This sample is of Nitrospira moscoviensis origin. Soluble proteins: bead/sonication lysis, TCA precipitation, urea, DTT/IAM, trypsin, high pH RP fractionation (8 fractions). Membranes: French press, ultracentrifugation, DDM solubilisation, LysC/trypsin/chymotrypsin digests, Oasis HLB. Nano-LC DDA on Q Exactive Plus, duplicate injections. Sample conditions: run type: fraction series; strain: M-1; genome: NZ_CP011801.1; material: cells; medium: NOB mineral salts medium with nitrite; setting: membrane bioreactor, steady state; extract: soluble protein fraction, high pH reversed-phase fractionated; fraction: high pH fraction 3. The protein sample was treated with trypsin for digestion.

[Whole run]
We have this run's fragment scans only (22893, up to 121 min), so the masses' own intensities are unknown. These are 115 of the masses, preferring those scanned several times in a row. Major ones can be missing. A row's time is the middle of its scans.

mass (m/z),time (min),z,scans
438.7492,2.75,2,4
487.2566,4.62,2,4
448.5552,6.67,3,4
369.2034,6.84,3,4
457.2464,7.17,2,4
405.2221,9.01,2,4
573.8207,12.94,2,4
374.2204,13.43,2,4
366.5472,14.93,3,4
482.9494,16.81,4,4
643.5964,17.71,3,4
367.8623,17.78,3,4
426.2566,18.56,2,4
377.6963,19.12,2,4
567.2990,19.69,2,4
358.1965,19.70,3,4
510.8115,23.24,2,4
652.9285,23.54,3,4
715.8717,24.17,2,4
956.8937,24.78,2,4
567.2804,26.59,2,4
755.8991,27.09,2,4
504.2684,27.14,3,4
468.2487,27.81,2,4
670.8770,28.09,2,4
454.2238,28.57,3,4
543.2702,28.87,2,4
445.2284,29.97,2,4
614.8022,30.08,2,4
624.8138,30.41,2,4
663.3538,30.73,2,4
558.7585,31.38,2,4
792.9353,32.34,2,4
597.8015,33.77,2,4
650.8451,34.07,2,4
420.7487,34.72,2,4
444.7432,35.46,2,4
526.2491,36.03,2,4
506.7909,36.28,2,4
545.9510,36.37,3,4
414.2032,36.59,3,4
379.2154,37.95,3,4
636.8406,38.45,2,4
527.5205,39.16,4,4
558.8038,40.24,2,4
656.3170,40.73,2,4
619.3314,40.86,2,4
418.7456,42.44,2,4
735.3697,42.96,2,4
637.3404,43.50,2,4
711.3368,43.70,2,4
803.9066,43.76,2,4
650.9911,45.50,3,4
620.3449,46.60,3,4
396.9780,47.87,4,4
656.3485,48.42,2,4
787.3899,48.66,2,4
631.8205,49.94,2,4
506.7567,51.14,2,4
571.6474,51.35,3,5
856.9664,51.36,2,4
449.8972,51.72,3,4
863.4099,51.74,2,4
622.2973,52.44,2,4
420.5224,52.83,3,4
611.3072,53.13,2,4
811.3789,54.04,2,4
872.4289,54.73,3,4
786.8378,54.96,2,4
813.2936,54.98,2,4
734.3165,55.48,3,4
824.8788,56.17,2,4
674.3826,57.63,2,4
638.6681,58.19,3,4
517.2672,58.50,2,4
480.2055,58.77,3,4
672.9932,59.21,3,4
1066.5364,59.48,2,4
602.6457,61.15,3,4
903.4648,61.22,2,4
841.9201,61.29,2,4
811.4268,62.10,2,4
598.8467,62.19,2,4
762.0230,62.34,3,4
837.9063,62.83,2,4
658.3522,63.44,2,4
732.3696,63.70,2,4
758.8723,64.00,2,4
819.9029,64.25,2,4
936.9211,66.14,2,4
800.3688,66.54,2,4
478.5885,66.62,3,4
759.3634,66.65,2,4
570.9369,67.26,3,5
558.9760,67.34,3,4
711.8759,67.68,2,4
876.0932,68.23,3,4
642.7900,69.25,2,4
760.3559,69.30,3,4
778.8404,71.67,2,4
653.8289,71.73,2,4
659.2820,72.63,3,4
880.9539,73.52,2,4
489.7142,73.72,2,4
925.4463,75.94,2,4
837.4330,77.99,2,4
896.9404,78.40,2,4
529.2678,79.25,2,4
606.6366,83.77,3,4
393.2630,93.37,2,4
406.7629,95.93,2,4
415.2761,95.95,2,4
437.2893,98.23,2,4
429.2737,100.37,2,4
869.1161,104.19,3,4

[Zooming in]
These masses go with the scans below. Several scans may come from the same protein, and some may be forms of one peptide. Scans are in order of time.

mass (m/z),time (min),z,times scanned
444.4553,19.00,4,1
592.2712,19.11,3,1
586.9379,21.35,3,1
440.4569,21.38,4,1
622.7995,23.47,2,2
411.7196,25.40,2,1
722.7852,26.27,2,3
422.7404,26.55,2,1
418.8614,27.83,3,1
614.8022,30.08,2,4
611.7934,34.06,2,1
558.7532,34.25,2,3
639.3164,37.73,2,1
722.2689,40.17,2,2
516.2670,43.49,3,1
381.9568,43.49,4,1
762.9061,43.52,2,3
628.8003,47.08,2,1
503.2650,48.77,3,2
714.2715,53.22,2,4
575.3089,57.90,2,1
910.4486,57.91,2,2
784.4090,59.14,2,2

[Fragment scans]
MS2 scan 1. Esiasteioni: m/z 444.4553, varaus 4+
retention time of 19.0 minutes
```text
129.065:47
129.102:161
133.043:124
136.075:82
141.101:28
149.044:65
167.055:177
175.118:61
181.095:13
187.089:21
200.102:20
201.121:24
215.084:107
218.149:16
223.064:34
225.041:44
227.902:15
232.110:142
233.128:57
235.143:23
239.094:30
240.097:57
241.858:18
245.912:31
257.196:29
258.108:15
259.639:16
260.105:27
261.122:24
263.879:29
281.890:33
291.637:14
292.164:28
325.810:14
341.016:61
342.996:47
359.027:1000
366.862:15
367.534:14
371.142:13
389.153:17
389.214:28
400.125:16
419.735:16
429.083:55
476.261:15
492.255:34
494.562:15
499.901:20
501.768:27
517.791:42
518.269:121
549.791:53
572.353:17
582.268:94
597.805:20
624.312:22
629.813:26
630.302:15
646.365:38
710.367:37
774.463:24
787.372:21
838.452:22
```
Best match: C[+57.0215]VEQC[+57.0215]PYKKPM[+15.9949]YR 99%
Labelled peaks: 175.118 = y1, 582.268 = y4, 291.637 = y4(2+), 710.367 = y5, 838.452 = y6, 419.735 = y6(2+), 549.791 = y8(2+), 366.862 = y8(3+), 629.813 = y9(2+), 260.105 = b2, 389.153 = b3, 518.269 = y4-CH4SO, 259.639 = y4-CH4SO(2+), 646.365 = y5-CH4SO, 774.463 = y6-CH4SO, 517.791 = y8-CH4SO(2+), 597.805 = y9-CH4SO(2+), 371.142 = b3-H2O, 133.043 = a1, 232.110 = a2, 389.214 = PYK internal, 136.075 = imm(Y)

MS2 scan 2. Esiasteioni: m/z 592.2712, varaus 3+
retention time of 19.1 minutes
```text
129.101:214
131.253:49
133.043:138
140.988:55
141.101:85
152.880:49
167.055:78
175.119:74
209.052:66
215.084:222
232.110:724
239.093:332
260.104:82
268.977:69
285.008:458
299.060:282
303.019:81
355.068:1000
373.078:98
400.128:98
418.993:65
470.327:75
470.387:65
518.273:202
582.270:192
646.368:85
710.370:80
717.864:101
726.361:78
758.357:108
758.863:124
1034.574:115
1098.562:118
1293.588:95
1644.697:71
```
Same neutral mass as scan 1, at another charge and at about the same time. Shared peaks include scan 1's b2, y1, y4 and y5.
Best match: C[+57.0215]VEQC[+57.0215]PYKKPM[+15.9949]YR 90%
Labelled peaks: 175.119 = y1, 582.270 = y4, 710.370 = y5, 1098.562 = y8, 758.357 = y11(2+), 260.104 = b2, 518.273 = y4-CH4SO, 646.368 = y5-CH4SO, 1034.574 = y8-CH4SO, 726.361 = y11-CH4SO(2+), 133.043 = a1, 232.110 = a2, 758.863 = y11(2+) iso1

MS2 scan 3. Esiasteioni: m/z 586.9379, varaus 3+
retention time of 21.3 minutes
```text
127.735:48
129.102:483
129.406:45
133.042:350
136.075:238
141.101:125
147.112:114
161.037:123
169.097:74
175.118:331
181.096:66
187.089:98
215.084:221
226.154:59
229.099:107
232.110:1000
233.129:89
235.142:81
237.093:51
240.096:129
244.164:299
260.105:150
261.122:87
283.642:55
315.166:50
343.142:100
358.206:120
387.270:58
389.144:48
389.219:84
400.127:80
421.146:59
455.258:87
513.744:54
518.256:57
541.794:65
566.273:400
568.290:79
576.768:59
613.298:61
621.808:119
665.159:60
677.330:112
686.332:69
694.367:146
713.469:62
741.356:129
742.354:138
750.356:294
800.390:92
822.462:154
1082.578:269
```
Compared with scan 2, the neutral mass is about 16.00 Da lighter. Shared peaks include scan 2's b2 and y1. Moved by the same mass, divided by the ion's charge: scan 2's y4 to 566.273, y5 to 694.367, y8 to 1082.578, y11(2+) to 750.356.
Best match: C[+57.0215]VEQC[+57.0215]PYKKPMYR 99%
Labelled peaks: 175.118 = y1, 566.273 = y4, 283.642 = y4(2+), 694.367 = y5, 822.462 = y6, 1082.578 = y8, 541.794 = y8(2+), 621.808 = y9(2+), 750.356 = y11(2+), 260.105 = b2, 389.144 = b3, 613.298 = y9-NH3(2+), 677.330 = y10-NH3(2+), 741.356 = y11-H2O(2+), 133.042 = a1, 232.110 = a2, 226.154 = KP internal, 229.099 = PM internal, 233.129 = PY-CO internal, 261.122 = PY internal, 389.219 = PYK internal, 136.075 = imm(Y)

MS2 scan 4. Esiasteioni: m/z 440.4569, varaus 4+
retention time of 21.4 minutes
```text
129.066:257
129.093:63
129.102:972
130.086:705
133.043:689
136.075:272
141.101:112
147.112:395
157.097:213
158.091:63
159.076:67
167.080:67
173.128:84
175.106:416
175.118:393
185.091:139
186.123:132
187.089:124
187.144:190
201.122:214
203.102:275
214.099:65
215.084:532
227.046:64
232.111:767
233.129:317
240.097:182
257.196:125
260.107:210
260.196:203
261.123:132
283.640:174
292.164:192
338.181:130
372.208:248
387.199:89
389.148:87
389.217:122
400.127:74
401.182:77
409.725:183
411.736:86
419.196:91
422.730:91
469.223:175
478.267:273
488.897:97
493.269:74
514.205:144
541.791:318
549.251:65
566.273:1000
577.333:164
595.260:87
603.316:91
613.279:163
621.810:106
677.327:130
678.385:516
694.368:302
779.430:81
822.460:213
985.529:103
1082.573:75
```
The same neutral mass as scan 3, in a different charge state and at about the same time. Shared peaks include that scan's y1, y4, y4(2+), y5, y6, y8, y8(2+) and y9(2+).
Best match: C[+57.0215]VEQC[+57.0215]PYKKPMYR 99%
Labelled peaks: 175.118 = y1, 338.181 = y2, 469.223 = y3, 566.273 = y4, 283.640 = y4(2+), 694.368 = y5, 822.460 = y6, 411.736 = y6(2+), 985.529 = y7, 493.269 = y7(2+), 1082.573 = y8, 541.791 = y8(2+), 621.810 = y9(2+), 260.107 = b2, 389.148 = b3, 158.091 = y1-NH3, 549.251 = y4-NH3, 677.327 = y10-NH3(2+), 133.043 = a1, 232.111 = a2, 389.217 = PYK internal, 136.075 = imm(Y)

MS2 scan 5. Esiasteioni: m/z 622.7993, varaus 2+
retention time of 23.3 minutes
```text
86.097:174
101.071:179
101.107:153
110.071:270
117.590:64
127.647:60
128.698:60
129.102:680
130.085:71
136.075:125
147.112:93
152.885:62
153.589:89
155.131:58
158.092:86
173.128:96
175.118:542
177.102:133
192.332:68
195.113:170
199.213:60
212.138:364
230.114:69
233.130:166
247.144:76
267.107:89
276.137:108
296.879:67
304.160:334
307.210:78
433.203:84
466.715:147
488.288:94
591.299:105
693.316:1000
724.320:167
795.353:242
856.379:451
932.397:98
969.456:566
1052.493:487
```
Best match: KM[+15.9949]LYPYEER 99%
Labelled peaks: 175.118 = y1, 304.160 = y2, 433.203 = y3, 693.316 = y5, 856.379 = y6, 969.456 = y7, 276.137 = b2, 158.092 = y1-NH3, 1052.493 = y8-CH4SO, 212.138 = b2-CH4SO, 488.288 = b4-CH4SO, 101.107 = a1, 86.097 = imm(L/I), 136.075 = imm(Y)

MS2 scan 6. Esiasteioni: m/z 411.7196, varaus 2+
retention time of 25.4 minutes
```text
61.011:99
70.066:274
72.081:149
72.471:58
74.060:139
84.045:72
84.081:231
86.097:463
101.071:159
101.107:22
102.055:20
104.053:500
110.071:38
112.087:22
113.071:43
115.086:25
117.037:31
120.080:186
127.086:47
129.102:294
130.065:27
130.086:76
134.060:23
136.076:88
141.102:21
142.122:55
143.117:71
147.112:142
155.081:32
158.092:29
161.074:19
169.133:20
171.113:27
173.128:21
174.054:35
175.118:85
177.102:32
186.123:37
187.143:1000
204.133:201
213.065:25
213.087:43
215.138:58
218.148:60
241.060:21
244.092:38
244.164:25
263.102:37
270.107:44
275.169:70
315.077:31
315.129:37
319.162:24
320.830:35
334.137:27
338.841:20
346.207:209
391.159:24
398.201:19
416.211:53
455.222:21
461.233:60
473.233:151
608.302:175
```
Best match: TIFDAGAK 99%
Labelled peaks: 147.112 = y1, 218.148 = y2, 275.169 = y3, 346.207 = y4, 461.233 = y5, 608.302 = y6, 215.138 = b2, 129.102 = y1-H2O, 130.086 = y1-NH3, 74.060 = a1, 187.143 = a2, 244.092 = DAG internal, 263.102 = FD internal, 315.129 = DAGA internal, 334.137 = FDA internal, 391.159 = FDAG internal, 84.081 = imm(K-NH3), 86.097 = imm(L/I), 101.107 = imm(K), 120.080 = imm(F)

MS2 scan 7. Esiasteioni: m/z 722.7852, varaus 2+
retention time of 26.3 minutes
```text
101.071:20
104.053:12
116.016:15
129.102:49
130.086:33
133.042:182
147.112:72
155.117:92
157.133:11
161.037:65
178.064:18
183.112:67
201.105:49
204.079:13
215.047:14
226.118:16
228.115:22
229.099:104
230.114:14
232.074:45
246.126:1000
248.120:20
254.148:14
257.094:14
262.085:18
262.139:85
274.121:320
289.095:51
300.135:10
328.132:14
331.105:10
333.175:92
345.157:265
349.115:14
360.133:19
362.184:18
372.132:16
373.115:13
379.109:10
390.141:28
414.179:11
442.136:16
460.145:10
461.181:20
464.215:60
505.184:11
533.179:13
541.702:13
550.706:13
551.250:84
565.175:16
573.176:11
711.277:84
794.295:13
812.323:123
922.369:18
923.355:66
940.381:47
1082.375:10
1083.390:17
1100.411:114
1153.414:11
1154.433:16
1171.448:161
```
Best match: C[+57.0215]LAC[+57.0215]QTC[+57.0215]SMADK 99%
Labelled peaks: 147.112 = y1, 262.139 = y2, 333.175 = y3, 464.215 = y4, 551.250 = y5, 711.277 = y6, 812.323 = y7, 940.381 = y8, 1100.411 = y9, 550.706 = y9(2+), 1171.448 = y10, 274.121 = b2, 345.157 = b3, 505.184 = b4, 129.102 = y1-H2O, 130.086 = y1-NH3, 922.369 = y8-H2O, 923.355 = y8-NH3, 1083.390 = y9-NH3, 541.702 = y9-H2O(2+), 133.042 = a1, 246.126 = a2, 204.079 = AC[+57.0215]-CO internal, 230.114 = QT internal, 232.074 = AC[+57.0215] internal, 262.085 = TC[+57.0215] internal, 289.095 = C[+57.0215]Q internal, 331.105 = TC[+57.0215]S-H2O internal, 349.115 = TC[+57.0215]S internal, 360.133 = AC[+57.0215]Q internal, 372.132 = C[+57.0215]QT-H2O internal, 379.109 = C[+57.0215]SM internal, 390.141 = C[+57.0215]QT internal, 461.181 = AC[+57.0215]QT internal, 101.071 = imm(Q), 104.053 = imm(M)

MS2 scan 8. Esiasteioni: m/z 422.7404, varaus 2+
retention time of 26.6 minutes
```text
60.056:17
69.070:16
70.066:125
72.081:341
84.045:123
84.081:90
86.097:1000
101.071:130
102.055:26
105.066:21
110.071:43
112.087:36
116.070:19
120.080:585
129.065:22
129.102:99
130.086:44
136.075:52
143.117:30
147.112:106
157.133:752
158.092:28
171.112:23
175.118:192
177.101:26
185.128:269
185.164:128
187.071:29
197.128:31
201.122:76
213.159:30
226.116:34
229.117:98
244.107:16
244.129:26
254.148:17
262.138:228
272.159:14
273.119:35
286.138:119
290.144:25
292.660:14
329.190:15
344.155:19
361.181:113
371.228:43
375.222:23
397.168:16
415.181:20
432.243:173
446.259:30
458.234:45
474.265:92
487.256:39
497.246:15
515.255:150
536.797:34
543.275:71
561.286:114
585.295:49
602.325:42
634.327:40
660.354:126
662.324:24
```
Best match: ALVEGIDK 99%
Labelled peaks: 147.112 = y1, 262.138 = y2, 375.222 = y3, 432.243 = y4, 561.286 = y5, 660.354 = y6, 185.128 = b2, 129.102 = y1-H2O, 130.086 = y1-NH3, 244.129 = y2-H2O, 543.275 = y5-H2O, 157.133 = a2, 143.117 = GI-CO internal, 171.112 = GI internal, 185.164 = LV-CO internal, 187.071 = EG internal, 201.122 = VE-CO internal, 213.159 = LV internal, 229.117 = VE internal, 286.138 = VEG internal, 415.181 = EGID internal, 72.081 = imm(V), 84.045 = imm(E-H2O), 84.081 = imm(K-NH3), 86.097 = imm(L/I), 102.055 = imm(E)
Looks chimeric with: RATEGFQIADR, 3+, precursor 421.88. Ions: 175.118 = y1, 290.144 = y2, 329.190 = b3, 361.181 = y3, 458.234 = b4, 474.265 = y4, 515.255 = b5, 602.325 = y5, 662.324 = b6

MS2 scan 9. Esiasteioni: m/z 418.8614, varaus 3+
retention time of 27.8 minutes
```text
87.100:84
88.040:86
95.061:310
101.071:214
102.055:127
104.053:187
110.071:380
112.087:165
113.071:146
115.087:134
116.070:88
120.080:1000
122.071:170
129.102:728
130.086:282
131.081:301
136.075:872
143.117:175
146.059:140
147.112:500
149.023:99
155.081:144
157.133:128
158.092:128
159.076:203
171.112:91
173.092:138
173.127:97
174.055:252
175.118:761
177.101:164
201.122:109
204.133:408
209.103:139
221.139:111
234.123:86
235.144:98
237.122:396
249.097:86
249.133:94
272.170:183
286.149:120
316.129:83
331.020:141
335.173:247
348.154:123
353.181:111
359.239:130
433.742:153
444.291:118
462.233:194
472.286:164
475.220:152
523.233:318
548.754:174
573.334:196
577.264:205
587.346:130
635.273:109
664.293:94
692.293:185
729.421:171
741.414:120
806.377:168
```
Best match: TGFSRDEPW[+31.9898]K 90%
Labelled peaks: 147.112 = y1, 462.233 = y3, 475.220 = y7(2+), 548.754 = y8(2+), 577.264 = y9(2+), 159.076 = b2, 129.102 = y1-H2O, 130.086 = y1-NH3, 348.154 = y2-NH3, 131.081 = a2, 88.040 = imm(D), 102.055 = imm(E), 112.087 = imm(R-NH3), 120.080 = imm(F)

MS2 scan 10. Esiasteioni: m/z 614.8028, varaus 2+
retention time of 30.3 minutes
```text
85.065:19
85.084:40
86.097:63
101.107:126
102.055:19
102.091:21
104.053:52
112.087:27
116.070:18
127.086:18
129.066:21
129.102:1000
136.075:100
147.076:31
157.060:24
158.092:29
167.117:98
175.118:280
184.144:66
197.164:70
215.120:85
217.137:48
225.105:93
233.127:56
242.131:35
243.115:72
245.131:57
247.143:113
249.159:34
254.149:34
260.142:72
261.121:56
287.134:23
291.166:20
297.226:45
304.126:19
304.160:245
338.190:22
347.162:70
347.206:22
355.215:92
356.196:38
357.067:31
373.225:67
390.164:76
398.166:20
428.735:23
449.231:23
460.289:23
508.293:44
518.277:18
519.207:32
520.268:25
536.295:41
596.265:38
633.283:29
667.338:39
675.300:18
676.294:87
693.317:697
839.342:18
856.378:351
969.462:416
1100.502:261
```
Relative to scan 5, the neutral mass is about 15.99 Da lighter. Recurring here: that scan's y1, y2, y5, y6 and y7. Moved by the same mass: scan 5's b2 to 260.142.
Best match: KMLYPYEER 99%
Labelled peaks: 175.118 = y1, 304.160 = y2, 596.265 = y4, 693.317 = y5, 347.162 = y5(2+), 856.378 = y6, 969.462 = y7, 1100.502 = y8, 260.142 = b2, 373.225 = b3, 158.092 = y1-NH3, 287.134 = y2-NH3, 675.300 = y5-H2O, 676.294 = y5-NH3, 242.131 = b2-H2O, 243.115 = b2-NH3, 355.215 = b3-H2O, 356.196 = b3-NH3, 518.277 = b4-H2O, 101.107 = a1, 217.137 = ML-CO internal, 233.127 = YP-CO internal, 245.131 = ML internal, 261.121 = YP internal, 390.164 = PYE internal, 519.207 = PYEE internal, 86.097 = imm(L/I), 102.055 = imm(E), 104.053 = imm(M), 112.087 = imm(R-NH3), 136.075 = imm(Y)

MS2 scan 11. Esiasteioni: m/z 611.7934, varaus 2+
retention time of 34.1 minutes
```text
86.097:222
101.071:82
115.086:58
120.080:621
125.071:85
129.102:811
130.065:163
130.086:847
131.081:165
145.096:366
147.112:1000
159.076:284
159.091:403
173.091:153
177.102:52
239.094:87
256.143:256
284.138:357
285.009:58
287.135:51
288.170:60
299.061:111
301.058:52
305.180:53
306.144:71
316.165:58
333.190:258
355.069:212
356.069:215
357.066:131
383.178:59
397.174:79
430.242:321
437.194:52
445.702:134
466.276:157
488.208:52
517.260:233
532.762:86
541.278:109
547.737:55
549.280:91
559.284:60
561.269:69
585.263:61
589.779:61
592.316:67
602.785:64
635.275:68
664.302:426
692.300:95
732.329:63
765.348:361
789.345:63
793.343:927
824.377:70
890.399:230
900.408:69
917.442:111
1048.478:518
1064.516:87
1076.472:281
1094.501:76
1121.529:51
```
Compared with scan 9, this peptide measures about 31.99 Da lighter. Shared peaks include scan 9's b2 and y1. Moved by the same mass, divided by the ion's charge: that scan's y3 to 430.242, y8(2+) to 532.762, y9(2+) to 561.269.
Best match: TGFSRDEPWK 99%
Labelled peaks: 147.112 = y1, 333.190 = y2, 430.242 = y3, 559.284 = y4, 917.442 = y7, 1064.516 = y8, 532.762 = y8(2+), 1121.529 = y9, 561.269 = y9(2+), 159.076 = b2, 306.144 = b3, 549.280 = b5, 664.302 = b6, 793.343 = b7, 397.174 = b7(2+), 890.399 = b8, 445.702 = b8(2+), 1076.472 = b9, 129.102 = y1-H2O, 130.086 = y1-NH3, 316.165 = y2-NH3, 541.278 = y4-H2O, 900.408 = y7-NH3, 437.194 = b8-NH3(2+), 131.081 = a2, 765.348 = a7, 1048.478 = a9, 602.785 = precursor-H2O(2+), 256.143 = PW-CO internal, 284.138 = PW internal, 488.208 = SRDE internal, 120.080 = imm(F), 159.091 = imm(W)

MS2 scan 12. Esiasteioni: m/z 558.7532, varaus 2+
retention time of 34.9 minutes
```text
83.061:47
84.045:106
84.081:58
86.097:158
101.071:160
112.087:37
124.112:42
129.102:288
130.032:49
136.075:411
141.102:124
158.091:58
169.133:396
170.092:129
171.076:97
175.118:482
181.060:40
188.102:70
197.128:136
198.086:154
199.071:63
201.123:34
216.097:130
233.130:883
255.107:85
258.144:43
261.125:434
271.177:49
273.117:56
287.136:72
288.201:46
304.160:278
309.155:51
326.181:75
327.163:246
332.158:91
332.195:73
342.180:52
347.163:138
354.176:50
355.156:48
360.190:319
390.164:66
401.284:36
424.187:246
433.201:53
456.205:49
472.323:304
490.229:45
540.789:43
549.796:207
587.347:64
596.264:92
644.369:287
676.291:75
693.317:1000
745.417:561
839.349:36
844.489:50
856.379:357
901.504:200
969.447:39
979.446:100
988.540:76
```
Against scan 5, the neutral mass is about 128.09 Da lighter. The peaks in common include that scan's y1, y2, y3, y5 and y6.
Best match: M[+15.9949]LYPYEER 99%
Labelled peaks: 175.118 = y1, 304.160 = y2, 433.201 = y3, 596.264 = y4, 693.317 = y5, 347.163 = y5(2+), 856.379 = y6, 261.125 = b2, 424.187 = b3, 158.091 = y1-NH3, 287.136 = y2-NH3, 676.291 = y5-NH3, 839.349 = y6-NH3, 197.128 = b2-CH4SO, 360.190 = b3-CH4SO, 233.130 = a2, 390.164 = PYE internal, 84.045 = imm(E-H2O), 86.097 = imm(L/I), 112.087 = imm(R-NH3), 136.075 = imm(Y)
Looks chimeric with: QSGVTGDALLR, 2+, precursor 558.80. Ions: 216.097 = b2, 273.117 = b3, 288.201 = y2, 401.284 = y3, 472.323 = y4, 587.347 = y5, 644.369 = y6, 745.417 = y7, 844.489 = y8, 901.504 = y9, 988.540 = y10

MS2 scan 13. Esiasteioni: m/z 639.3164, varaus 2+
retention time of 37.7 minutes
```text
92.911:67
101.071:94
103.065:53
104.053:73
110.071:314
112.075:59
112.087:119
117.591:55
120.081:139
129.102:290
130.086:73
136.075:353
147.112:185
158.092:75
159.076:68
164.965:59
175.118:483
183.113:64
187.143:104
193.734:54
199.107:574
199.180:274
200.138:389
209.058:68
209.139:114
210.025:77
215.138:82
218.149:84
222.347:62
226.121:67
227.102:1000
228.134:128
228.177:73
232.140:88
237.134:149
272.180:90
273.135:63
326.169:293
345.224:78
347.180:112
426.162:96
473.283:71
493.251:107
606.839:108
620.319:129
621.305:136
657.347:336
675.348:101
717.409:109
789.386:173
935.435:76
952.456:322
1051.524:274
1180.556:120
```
Best match: PEVYNW[+15.9949]QLGR 90%
Labelled peaks: 175.118 = y1, 232.140 = y2, 345.224 = y3, 473.283 = y4, 675.348 = y5, 789.386 = y6, 952.456 = y7, 1051.524 = y8, 1180.556 = y9, 227.102 = b2, 326.169 = b3, 158.092 = y1-NH3, 935.435 = y7-NH3, 199.107 = a2, 101.071 = imm(Q), 112.087 = imm(R-NH3), 136.075 = imm(Y)

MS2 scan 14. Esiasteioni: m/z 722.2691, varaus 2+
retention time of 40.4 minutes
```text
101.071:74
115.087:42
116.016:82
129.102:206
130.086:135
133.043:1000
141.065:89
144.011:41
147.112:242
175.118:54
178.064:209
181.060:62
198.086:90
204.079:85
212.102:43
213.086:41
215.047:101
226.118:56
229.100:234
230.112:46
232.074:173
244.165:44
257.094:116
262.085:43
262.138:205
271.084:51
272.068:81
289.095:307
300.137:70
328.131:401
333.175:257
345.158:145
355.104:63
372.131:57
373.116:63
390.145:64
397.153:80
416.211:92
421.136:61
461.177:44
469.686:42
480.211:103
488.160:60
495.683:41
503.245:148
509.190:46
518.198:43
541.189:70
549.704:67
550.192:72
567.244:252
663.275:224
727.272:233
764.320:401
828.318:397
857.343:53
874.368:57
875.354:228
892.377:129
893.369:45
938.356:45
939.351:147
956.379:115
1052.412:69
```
Relative to scan 7, the neutral mass is about 1.03 Da lighter. Recurring here: scan 7's y1, y2 and y3.
Best match: C[+39.9949]LAC[+57.0215]QTC[+57.0215]SM[+15.9949]ADK 75%
Labelled peaks: 147.112 = y1, 262.138 = y2, 333.175 = y3, 480.211 = y4, 567.244 = y5, 727.272 = y6, 828.318 = y7, 956.379 = y8, 257.094 = b2, 328.131 = b3, 488.160 = b4, 129.102 = y1-H2O, 130.086 = y1-NH3, 416.211 = y4-CH4SO, 503.245 = y5-CH4SO, 663.275 = y6-CH4SO, 764.320 = y7-CH4SO, 892.377 = y8-CH4SO, 939.351 = y8-NH3, 469.686 = y8-H2O(2+), 1052.412 = y9-CH4SO, 549.704 = y9-H2O(2+), 550.192 = y9-NH3(2+), 116.016 = a1, 229.100 = a2, 300.137 = a3, 345.158 = LAC[+57.0215] internal, 372.131 = C[+57.0215]QT-H2O internal, 390.145 = C[+57.0215]QT internal, 421.136 = SM[+15.9949]AD internal, 461.177 = AC[+57.0215]QT internal, 101.071 = imm(Q), 133.043 = imm(C(cam))

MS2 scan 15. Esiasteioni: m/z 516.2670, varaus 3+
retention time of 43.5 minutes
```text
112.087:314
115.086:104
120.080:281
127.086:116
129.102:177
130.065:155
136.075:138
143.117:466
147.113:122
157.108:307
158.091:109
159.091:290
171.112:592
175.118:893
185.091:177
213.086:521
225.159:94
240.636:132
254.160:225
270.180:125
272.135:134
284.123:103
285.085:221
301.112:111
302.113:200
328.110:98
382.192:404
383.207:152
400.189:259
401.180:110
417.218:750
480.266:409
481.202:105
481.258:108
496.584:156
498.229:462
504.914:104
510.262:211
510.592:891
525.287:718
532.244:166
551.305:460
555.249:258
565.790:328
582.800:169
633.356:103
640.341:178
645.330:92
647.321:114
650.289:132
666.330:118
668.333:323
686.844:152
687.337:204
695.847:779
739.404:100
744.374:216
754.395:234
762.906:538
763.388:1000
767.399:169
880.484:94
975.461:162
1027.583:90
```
Best match: RPEDGIVLIDQNR and a sodium ion in place of a proton (+21.982 Da), position not fixed by the fragments 90%
Labelled peaks: 175.118 = y1, 417.218 = y3, 525.287 = y9(2+), 582.800 = y10(2+), 647.321 = y11(2+), 695.847 = y12(2+), 254.160 = b2, 498.229 = b4, 555.249 = b5, 668.333 = b6, 767.399 = b7, 880.484 = b8, 565.790 = b10(2+), 686.844 = b12(2+), 157.108 = y1-H2O, 158.091 = y1-NH3, 272.135 = y2-NH3, 400.189 = y3-NH3, 650.289 = y5-NH3, 687.337 = y12-NH3(2+), 481.202 = b4-NH3, 640.341 = a6, 739.404 = a7, 510.262 = precursor-H2O(3+), 510.592 = precursor-NH3(3+), 143.117 = GI-CO internal, 171.112 = GI internal, 270.180 = GIV internal, 112.087 = imm(R-NH3)

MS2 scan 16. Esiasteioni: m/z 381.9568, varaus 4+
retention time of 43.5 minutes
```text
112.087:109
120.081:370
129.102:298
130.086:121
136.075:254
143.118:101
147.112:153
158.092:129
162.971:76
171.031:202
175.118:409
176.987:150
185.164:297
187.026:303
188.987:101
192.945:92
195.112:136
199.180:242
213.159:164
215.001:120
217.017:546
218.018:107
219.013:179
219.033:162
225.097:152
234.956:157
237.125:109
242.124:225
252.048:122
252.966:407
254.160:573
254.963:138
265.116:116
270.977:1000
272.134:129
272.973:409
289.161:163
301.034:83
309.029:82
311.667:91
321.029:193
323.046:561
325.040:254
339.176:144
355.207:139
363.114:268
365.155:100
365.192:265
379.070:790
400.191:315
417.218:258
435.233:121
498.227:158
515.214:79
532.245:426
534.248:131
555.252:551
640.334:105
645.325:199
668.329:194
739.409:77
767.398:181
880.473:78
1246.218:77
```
Relative to scan 15, this peptide measures about 21.98 Da lighter. Shared peaks include that scan's b2, b4, b5, b6, b7, b8, y1 and y3.
Best match: RPEDGIVLIDQNR 99%
Labelled peaks: 175.118 = y1, 289.161 = y2, 417.218 = y3, 532.245 = y4, 645.325 = y5, 254.160 = b2, 498.227 = b4, 555.252 = b5, 668.329 = b6, 767.398 = b7, 880.473 = b8, 158.092 = y1-NH3, 272.134 = y2-NH3, 400.191 = y3-NH3, 515.214 = y4-NH3, 365.192 = b3-H2O, 355.207 = a3, 640.334 = a6, 739.409 = a7, 112.087 = imm(R-NH3)

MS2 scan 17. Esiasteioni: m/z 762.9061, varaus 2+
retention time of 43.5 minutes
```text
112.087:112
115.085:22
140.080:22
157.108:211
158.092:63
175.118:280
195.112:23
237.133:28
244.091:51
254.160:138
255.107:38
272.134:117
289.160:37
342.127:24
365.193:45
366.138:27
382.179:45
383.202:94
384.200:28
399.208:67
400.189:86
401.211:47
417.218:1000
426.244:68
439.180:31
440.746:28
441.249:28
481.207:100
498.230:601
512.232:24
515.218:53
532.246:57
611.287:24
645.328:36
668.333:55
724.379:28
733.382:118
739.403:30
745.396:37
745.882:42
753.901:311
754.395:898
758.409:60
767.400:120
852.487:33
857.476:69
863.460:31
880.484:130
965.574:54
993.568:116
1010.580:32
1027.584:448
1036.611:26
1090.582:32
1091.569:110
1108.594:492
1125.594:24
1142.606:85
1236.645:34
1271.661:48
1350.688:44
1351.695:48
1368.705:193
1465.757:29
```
Same neutral mass as scan 16, in a different charge state and at about the same time. The peaks in common include scan 16's b6, b7, b8, y1, y2, y3, y4 and y5.
Best match: RPEDGIVLIDQNR 99%
Labelled peaks: 175.118 = y1, 289.160 = y2, 417.218 = y3, 532.246 = y4, 645.328 = y5, 758.409 = y6, 857.476 = y7, 1027.584 = y9, 1142.606 = y10, 1271.661 = y11, 1368.705 = y12, 254.160 = b2, 383.202 = b3, 498.230 = b4, 668.333 = b6, 767.400 = b7, 384.200 = b7(2+), 880.484 = b8, 440.746 = b8(2+), 993.568 = b9, 1108.594 = b10, 1236.645 = b11, 1350.688 = b12, 157.108 = y1-H2O, 158.092 = y1-NH3, 272.134 = y2-NH3, 399.208 = y3-H2O, 400.189 = y3-NH3, 515.218 = y4-NH3, 1125.594 = y10-NH3, 237.133 = b2-NH3, 365.193 = b3-H2O, 481.207 = b4-NH3, 863.460 = b8-NH3, 1090.582 = b10-H2O, 1091.569 = b10-NH3, 739.403 = a7, 852.487 = a8, 965.574 = a9, 753.901 = precursor-H2O(2+), 754.395 = precursor-NH3(2+), 244.091 = DQ internal, 342.127 = PED internal, 512.232 = PEDGI internal, 112.087 = imm(R-NH3), 441.249 = b8(2+) iso1, 1351.695 = b12 iso1

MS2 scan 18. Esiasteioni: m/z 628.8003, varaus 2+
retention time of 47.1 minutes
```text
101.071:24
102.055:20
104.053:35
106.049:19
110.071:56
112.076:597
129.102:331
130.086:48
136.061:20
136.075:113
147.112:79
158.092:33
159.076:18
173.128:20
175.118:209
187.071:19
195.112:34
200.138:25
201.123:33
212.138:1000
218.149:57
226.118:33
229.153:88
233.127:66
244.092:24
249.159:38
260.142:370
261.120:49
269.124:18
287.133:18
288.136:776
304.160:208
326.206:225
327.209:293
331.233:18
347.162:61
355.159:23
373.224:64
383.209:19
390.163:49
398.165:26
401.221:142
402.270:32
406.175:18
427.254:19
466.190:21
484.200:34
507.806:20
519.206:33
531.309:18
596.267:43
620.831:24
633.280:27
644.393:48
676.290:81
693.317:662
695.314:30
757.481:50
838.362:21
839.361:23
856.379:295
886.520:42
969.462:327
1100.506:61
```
Against scan 10, this peptide measures about 27.99 Da heavier. Recurring here: scan 10's y1, y2, y4, y5, y5(2+), y6, y7 and y8. Shifted by that mass: scan 10's b2 to 288.136, b3 to 401.221.
Best match: K[+27.9949]MLYPYEER 90%
Labelled peaks: 175.118 = y1, 304.160 = y2, 596.267 = y4, 693.317 = y5, 347.162 = y5(2+), 856.379 = y6, 969.462 = y7, 1100.506 = y8, 288.136 = b2, 401.221 = b3, 158.092 = y1-NH3, 287.133 = y2-NH3, 676.290 = y5-NH3, 838.362 = y6-H2O, 839.361 = y6-NH3, 383.209 = b3-H2O, 129.102 = a1, 260.142 = a2, 373.224 = a3, 233.127 = YP-CO internal, 261.120 = YP internal, 390.163 = PYE internal, 519.206 = PYEE internal, 102.055 = imm(E), 104.053 = imm(M), 136.075 = imm(Y)

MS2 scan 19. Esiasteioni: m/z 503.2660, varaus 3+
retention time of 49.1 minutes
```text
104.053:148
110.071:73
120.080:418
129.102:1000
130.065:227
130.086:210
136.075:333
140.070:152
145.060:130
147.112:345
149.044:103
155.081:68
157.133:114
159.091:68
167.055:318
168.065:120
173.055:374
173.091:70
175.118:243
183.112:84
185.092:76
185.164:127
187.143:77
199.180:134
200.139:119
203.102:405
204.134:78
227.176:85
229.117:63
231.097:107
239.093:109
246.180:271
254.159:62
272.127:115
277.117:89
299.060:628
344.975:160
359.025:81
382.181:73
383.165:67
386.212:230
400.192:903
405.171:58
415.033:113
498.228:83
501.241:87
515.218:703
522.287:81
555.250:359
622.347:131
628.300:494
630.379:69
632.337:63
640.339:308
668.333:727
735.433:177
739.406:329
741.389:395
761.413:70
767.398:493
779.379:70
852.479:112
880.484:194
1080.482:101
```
Best match: RPEDGIVLIDQN[-17.0265]R 50%; RPEDGIVLIDQ[-17.0265]NR 25%
Labelled peaks, assuming the first: 175.118 = y1, 400.192 = y3, 515.218 = y4, 628.300 = y5, 741.389 = y6, 254.159 = b2, 498.228 = b4, 555.250 = b5, 668.333 = b6, 767.398 = b7, 880.484 = b8, 382.181 = y3-H2O, 383.165 = y3-NH3, 640.339 = a6, 739.406 = a7

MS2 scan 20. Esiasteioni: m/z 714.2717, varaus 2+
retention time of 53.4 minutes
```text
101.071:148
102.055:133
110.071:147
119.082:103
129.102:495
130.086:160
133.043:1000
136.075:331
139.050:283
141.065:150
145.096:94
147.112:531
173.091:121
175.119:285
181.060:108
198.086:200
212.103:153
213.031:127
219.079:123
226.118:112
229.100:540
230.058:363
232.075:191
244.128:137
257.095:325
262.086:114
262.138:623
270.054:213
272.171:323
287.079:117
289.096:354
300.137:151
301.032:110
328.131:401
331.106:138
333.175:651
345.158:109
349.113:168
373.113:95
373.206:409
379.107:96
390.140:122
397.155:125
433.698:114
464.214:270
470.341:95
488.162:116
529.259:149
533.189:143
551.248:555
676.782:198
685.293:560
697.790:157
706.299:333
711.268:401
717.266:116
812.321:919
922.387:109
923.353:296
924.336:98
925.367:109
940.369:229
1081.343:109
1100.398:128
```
Compared with scan 7, the neutral mass is about 17.03 Da lighter. Shared peaks include that scan's y2, y3, y4, y5, y6, y7, y8 and y9. Shifted by that mass: that scan's b2 to 257.095, b3 to 328.131, b4 to 488.162.
Best match: C[+39.9949]LAC[+57.0215]QTC[+57.0215]SMADK 75%
Labelled peaks: 147.112 = y1, 262.138 = y2, 333.175 = y3, 464.214 = y4, 551.248 = y5, 711.268 = y6, 812.321 = y7, 940.369 = y8, 1100.398 = y9, 257.095 = b2, 328.131 = b3, 488.162 = b4, 717.266 = b6, 129.102 = y1-H2O, 130.086 = y1-NH3, 244.128 = y2-H2O, 923.353 = y8-NH3, 229.100 = a2, 300.137 = a3, 219.079 = SM internal, 232.075 = AC[+57.0215] internal, 262.086 = TC[+57.0215] internal, 289.096 = C[+57.0215]Q internal, 331.106 = TC[+57.0215]S-H2O internal, 345.158 = LAC[+57.0215] internal, 349.113 = TC[+57.0215]S internal, 379.107 = C[+57.0215]SM internal, 390.140 = C[+57.0215]QT internal, 101.071 = imm(Q), 133.043 = imm(C(cam))

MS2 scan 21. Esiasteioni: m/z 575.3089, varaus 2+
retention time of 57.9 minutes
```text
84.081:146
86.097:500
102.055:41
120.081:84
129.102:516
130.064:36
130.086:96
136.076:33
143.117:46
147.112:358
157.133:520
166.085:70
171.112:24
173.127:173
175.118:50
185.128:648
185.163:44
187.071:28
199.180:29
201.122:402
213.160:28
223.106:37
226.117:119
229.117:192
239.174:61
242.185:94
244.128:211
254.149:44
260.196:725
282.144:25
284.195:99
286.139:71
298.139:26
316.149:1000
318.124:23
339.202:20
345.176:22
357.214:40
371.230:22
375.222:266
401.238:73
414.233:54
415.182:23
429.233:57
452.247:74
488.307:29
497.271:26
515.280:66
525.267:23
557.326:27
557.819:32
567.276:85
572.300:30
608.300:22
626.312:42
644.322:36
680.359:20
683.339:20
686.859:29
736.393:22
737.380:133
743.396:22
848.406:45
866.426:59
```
Compared with scan 8, the neutral mass is about 305.14 Da heavier. The peaks in common include that scan's b2. Moved by the same mass: that scan's y1 to 452.247 (y4 here), y2 to 567.276 (y5 here), y3 to 680.359 (y6 here), y4 to 737.380 (y7 here), y5 to 866.426 (y8 here).
Best match: ALVEGIDKTGF 99%
Labelled peaks: 166.085 = y1, 223.106 = y2, 452.247 = y4, 567.276 = y5, 680.359 = y6, 737.380 = y7, 866.426 = y8, 185.128 = b2, 284.195 = b3, 848.406 = y8-H2O, 157.133 = a2, 286.139 = VEG internal, 345.176 = DKT internal, 357.214 = IDK internal, 414.233 = GIDK internal, 415.182 = EGID internal, 84.081 = imm(K-NH3), 86.097 = imm(L/I), 102.055 = imm(E), 120.081 = imm(F)

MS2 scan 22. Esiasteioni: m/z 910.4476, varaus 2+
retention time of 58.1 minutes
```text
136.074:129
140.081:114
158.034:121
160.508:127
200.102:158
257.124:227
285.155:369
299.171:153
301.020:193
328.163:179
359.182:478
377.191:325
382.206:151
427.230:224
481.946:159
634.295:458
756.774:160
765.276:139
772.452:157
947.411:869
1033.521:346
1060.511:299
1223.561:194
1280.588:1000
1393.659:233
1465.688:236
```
Best match: VGQAAIGYIPTDQEW[+15.9949]R 75%
Labelled peaks: 377.191 = y2, 634.295 = y4, 947.411 = y7, 1060.511 = y8, 1223.561 = y9, 1280.588 = y10, 1393.659 = y11, 285.155 = b3, 427.230 = b5, 359.182 = y2-H2O, 200.102 = QA internal, 257.124 = GQA internal, 328.163 = GQAA internal, 136.074 = imm(Y)

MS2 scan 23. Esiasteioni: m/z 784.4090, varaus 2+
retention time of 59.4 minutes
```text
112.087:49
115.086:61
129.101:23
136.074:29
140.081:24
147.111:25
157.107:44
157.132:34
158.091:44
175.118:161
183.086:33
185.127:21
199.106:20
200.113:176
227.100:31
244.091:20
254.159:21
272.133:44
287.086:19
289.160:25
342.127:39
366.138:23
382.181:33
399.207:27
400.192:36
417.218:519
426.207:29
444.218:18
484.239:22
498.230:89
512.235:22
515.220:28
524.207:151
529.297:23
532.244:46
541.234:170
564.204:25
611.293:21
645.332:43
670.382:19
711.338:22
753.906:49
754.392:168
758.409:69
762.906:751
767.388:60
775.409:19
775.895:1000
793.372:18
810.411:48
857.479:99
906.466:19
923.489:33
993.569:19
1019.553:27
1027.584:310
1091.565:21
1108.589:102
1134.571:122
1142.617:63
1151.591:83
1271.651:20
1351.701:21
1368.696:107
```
Compared with scan 16, this peptide measures about 43.01 Da heavier. The peaks in common include scan 16's y1, y2, y3, y4 and y5. Shifted by that mass: that scan's b4 to 541.234, b6 to 711.338, b7 to 810.411, b8 to 923.489.
Best match: [+43.0058]-RPEDGIVLIDQNR 90%
Labelled peaks: 175.118 = y1, 289.160 = y2, 417.218 = y3, 532.244 = y4, 645.332 = y5, 758.409 = y6, 857.479 = y7, 1027.584 = y9, 1142.617 = y10, 1271.651 = y11, 1368.696 = y12, 200.113 = b1, 426.207 = b3, 541.234 = b4, 711.338 = b6, 810.411 = b7, 923.489 = b8, 1151.591 = b10, 157.107 = y1-H2O, 158.091 = y1-NH3, 272.133 = y2-NH3, 399.207 = y3-H2O, 400.192 = y3-NH3, 515.220 = y4-NH3, 524.207 = b4-NH3, 793.372 = b7-NH3, 906.466 = b8-NH3, 1019.553 = b9-NH3, 1134.571 = b10-NH3, 775.409 = precursor-H2O(2+), 775.895 = precursor-NH3(2+), 199.106 = PE-CO internal, 227.100 = PE internal, 244.091 = DQ internal, 342.127 = PED internal, 512.235 = PEDGI internal, 112.087 = imm(R-NH3)

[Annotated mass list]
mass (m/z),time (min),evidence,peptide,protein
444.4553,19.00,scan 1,C[+57.0215]VEQC[+57.0215]PYKKPM[+15.9949]YR,"Putative Nitrite oxidoreductase, beta subunit (A0A0K2GJX9)"
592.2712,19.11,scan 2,C[+57.0215]VEQC[+57.0215]PYKKPM[+15.9949]YR,"Putative Nitrite oxidoreductase, beta subunit (A0A0K2GJX9)"
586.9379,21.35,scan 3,C[+57.0215]VEQC[+57.0215]PYKKPMYR,"Putative Nitrite oxidoreductase, beta subunit (A0A0K2GJX9)"
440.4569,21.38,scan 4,C[+57.0215]VEQC[+57.0215]PYKKPMYR,"Putative Nitrite oxidoreductase, beta subunit (A0A0K2GJX9)"
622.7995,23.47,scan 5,KM[+15.9949]LYPYEER,"Putative Nitrite oxidoreductase, beta subunit (A0A0K2GJX9)"
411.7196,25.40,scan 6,TIFDAGAK,"Putative Nitrite oxidoreductase, beta subunit (A0A0K2GJX9)"
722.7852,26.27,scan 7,C[+57.0215]LAC[+57.0215]QTC[+57.0215]SMADK,"Putative Nitrite oxidoreductase, beta subunit (A0A0K2GJX9)"
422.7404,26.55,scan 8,ALVEGIDK,"Putative Nitrite oxidoreductase, beta subunit (A0A0K2GJX9)"
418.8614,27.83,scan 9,TGFSRDEPW[+31.9898]K,"Putative Nitrite oxidoreductase, beta subunit (A0A0K2GJX9)"
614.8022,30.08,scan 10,KMLYPYEER,"Putative Nitrite oxidoreductase, beta subunit (A0A0K2GJX9)"
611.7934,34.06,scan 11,TGFSRDEPWK,"Putative Nitrite oxidoreductase, beta subunit (A0A0K2GJX9)"
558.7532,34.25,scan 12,M[+15.9949]LYPYEER,"Putative Nitrite oxidoreductase, beta subunit (A0A0K2GJX9)"
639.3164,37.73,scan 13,PEVYNW[+15.9949]QLGR,"Putative Nitrite oxidoreductase, beta subunit (A0A0K2GJX9)"
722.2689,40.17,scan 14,C[+39.9949]LAC[+57.0215]QTC[+57.0215]SM[+15.9949]ADK (uncertain),"Putative Nitrite oxidoreductase, beta subunit (A0A0K2GJX9), if the peptide is right"
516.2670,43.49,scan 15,"RPEDGIVLIDQNR and a sodium ion in place of a proton (+21.982 Da), position not fixed by the fragments","Putative Nitrite oxidoreductase, beta subunit (A0A0K2GJX9)"
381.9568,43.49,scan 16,RPEDGIVLIDQNR,"Putative Nitrite oxidoreductase, beta subunit (A0A0K2GJX9)"
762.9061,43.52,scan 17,RPEDGIVLIDQNR,"Putative Nitrite oxidoreductase, beta subunit (A0A0K2GJX9)"
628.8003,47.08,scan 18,K[+27.9949]MLYPYEER,"Putative Nitrite oxidoreductase, beta subunit (A0A0K2GJX9)"
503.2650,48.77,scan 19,RPEDGIVLIDQN[-17.0265]R (only a guess),"Putative Nitrite oxidoreductase, beta subunit (A0A0K2GJX9), if the peptide is right"
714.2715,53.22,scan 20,C[+39.9949]LAC[+57.0215]QTC[+57.0215]SMADK (uncertain),"Putative Nitrite oxidoreductase, beta subunit (A0A0K2GJX9), if the peptide is right"
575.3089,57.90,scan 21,ALVEGIDKTGF,"Putative Nitrite oxidoreductase, beta subunit (A0A0K2GJX9)"
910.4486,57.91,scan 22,VGQAAIGYIPTDQEW[+15.9949]R (uncertain),"Putative Nitrite oxidoreductase, beta subunit (A0A0K2GJX9), if the peptide is right"
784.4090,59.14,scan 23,[+43.0058]-RPEDGIVLIDQNR,"Putative Nitrite oxidoreductase, beta subunit (A0A0K2GJX9)"

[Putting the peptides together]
- Scans 1, 2, 3, 4, 5, 6, 7, 8, 9, 10, 11, 12, 13, 15, 16, 17, 18, 21 and 23: 10 peptides of Putative Nitrite oxidoreductase, beta subunit (NITMOv2_4533, A0A0K2GJX9). These scans cover residues 2-20, 35-46, 112-119, 149-166, 206-218 and 225-237 of its 429 residues. Scans 14, 19, 20 and 22 may belong here too.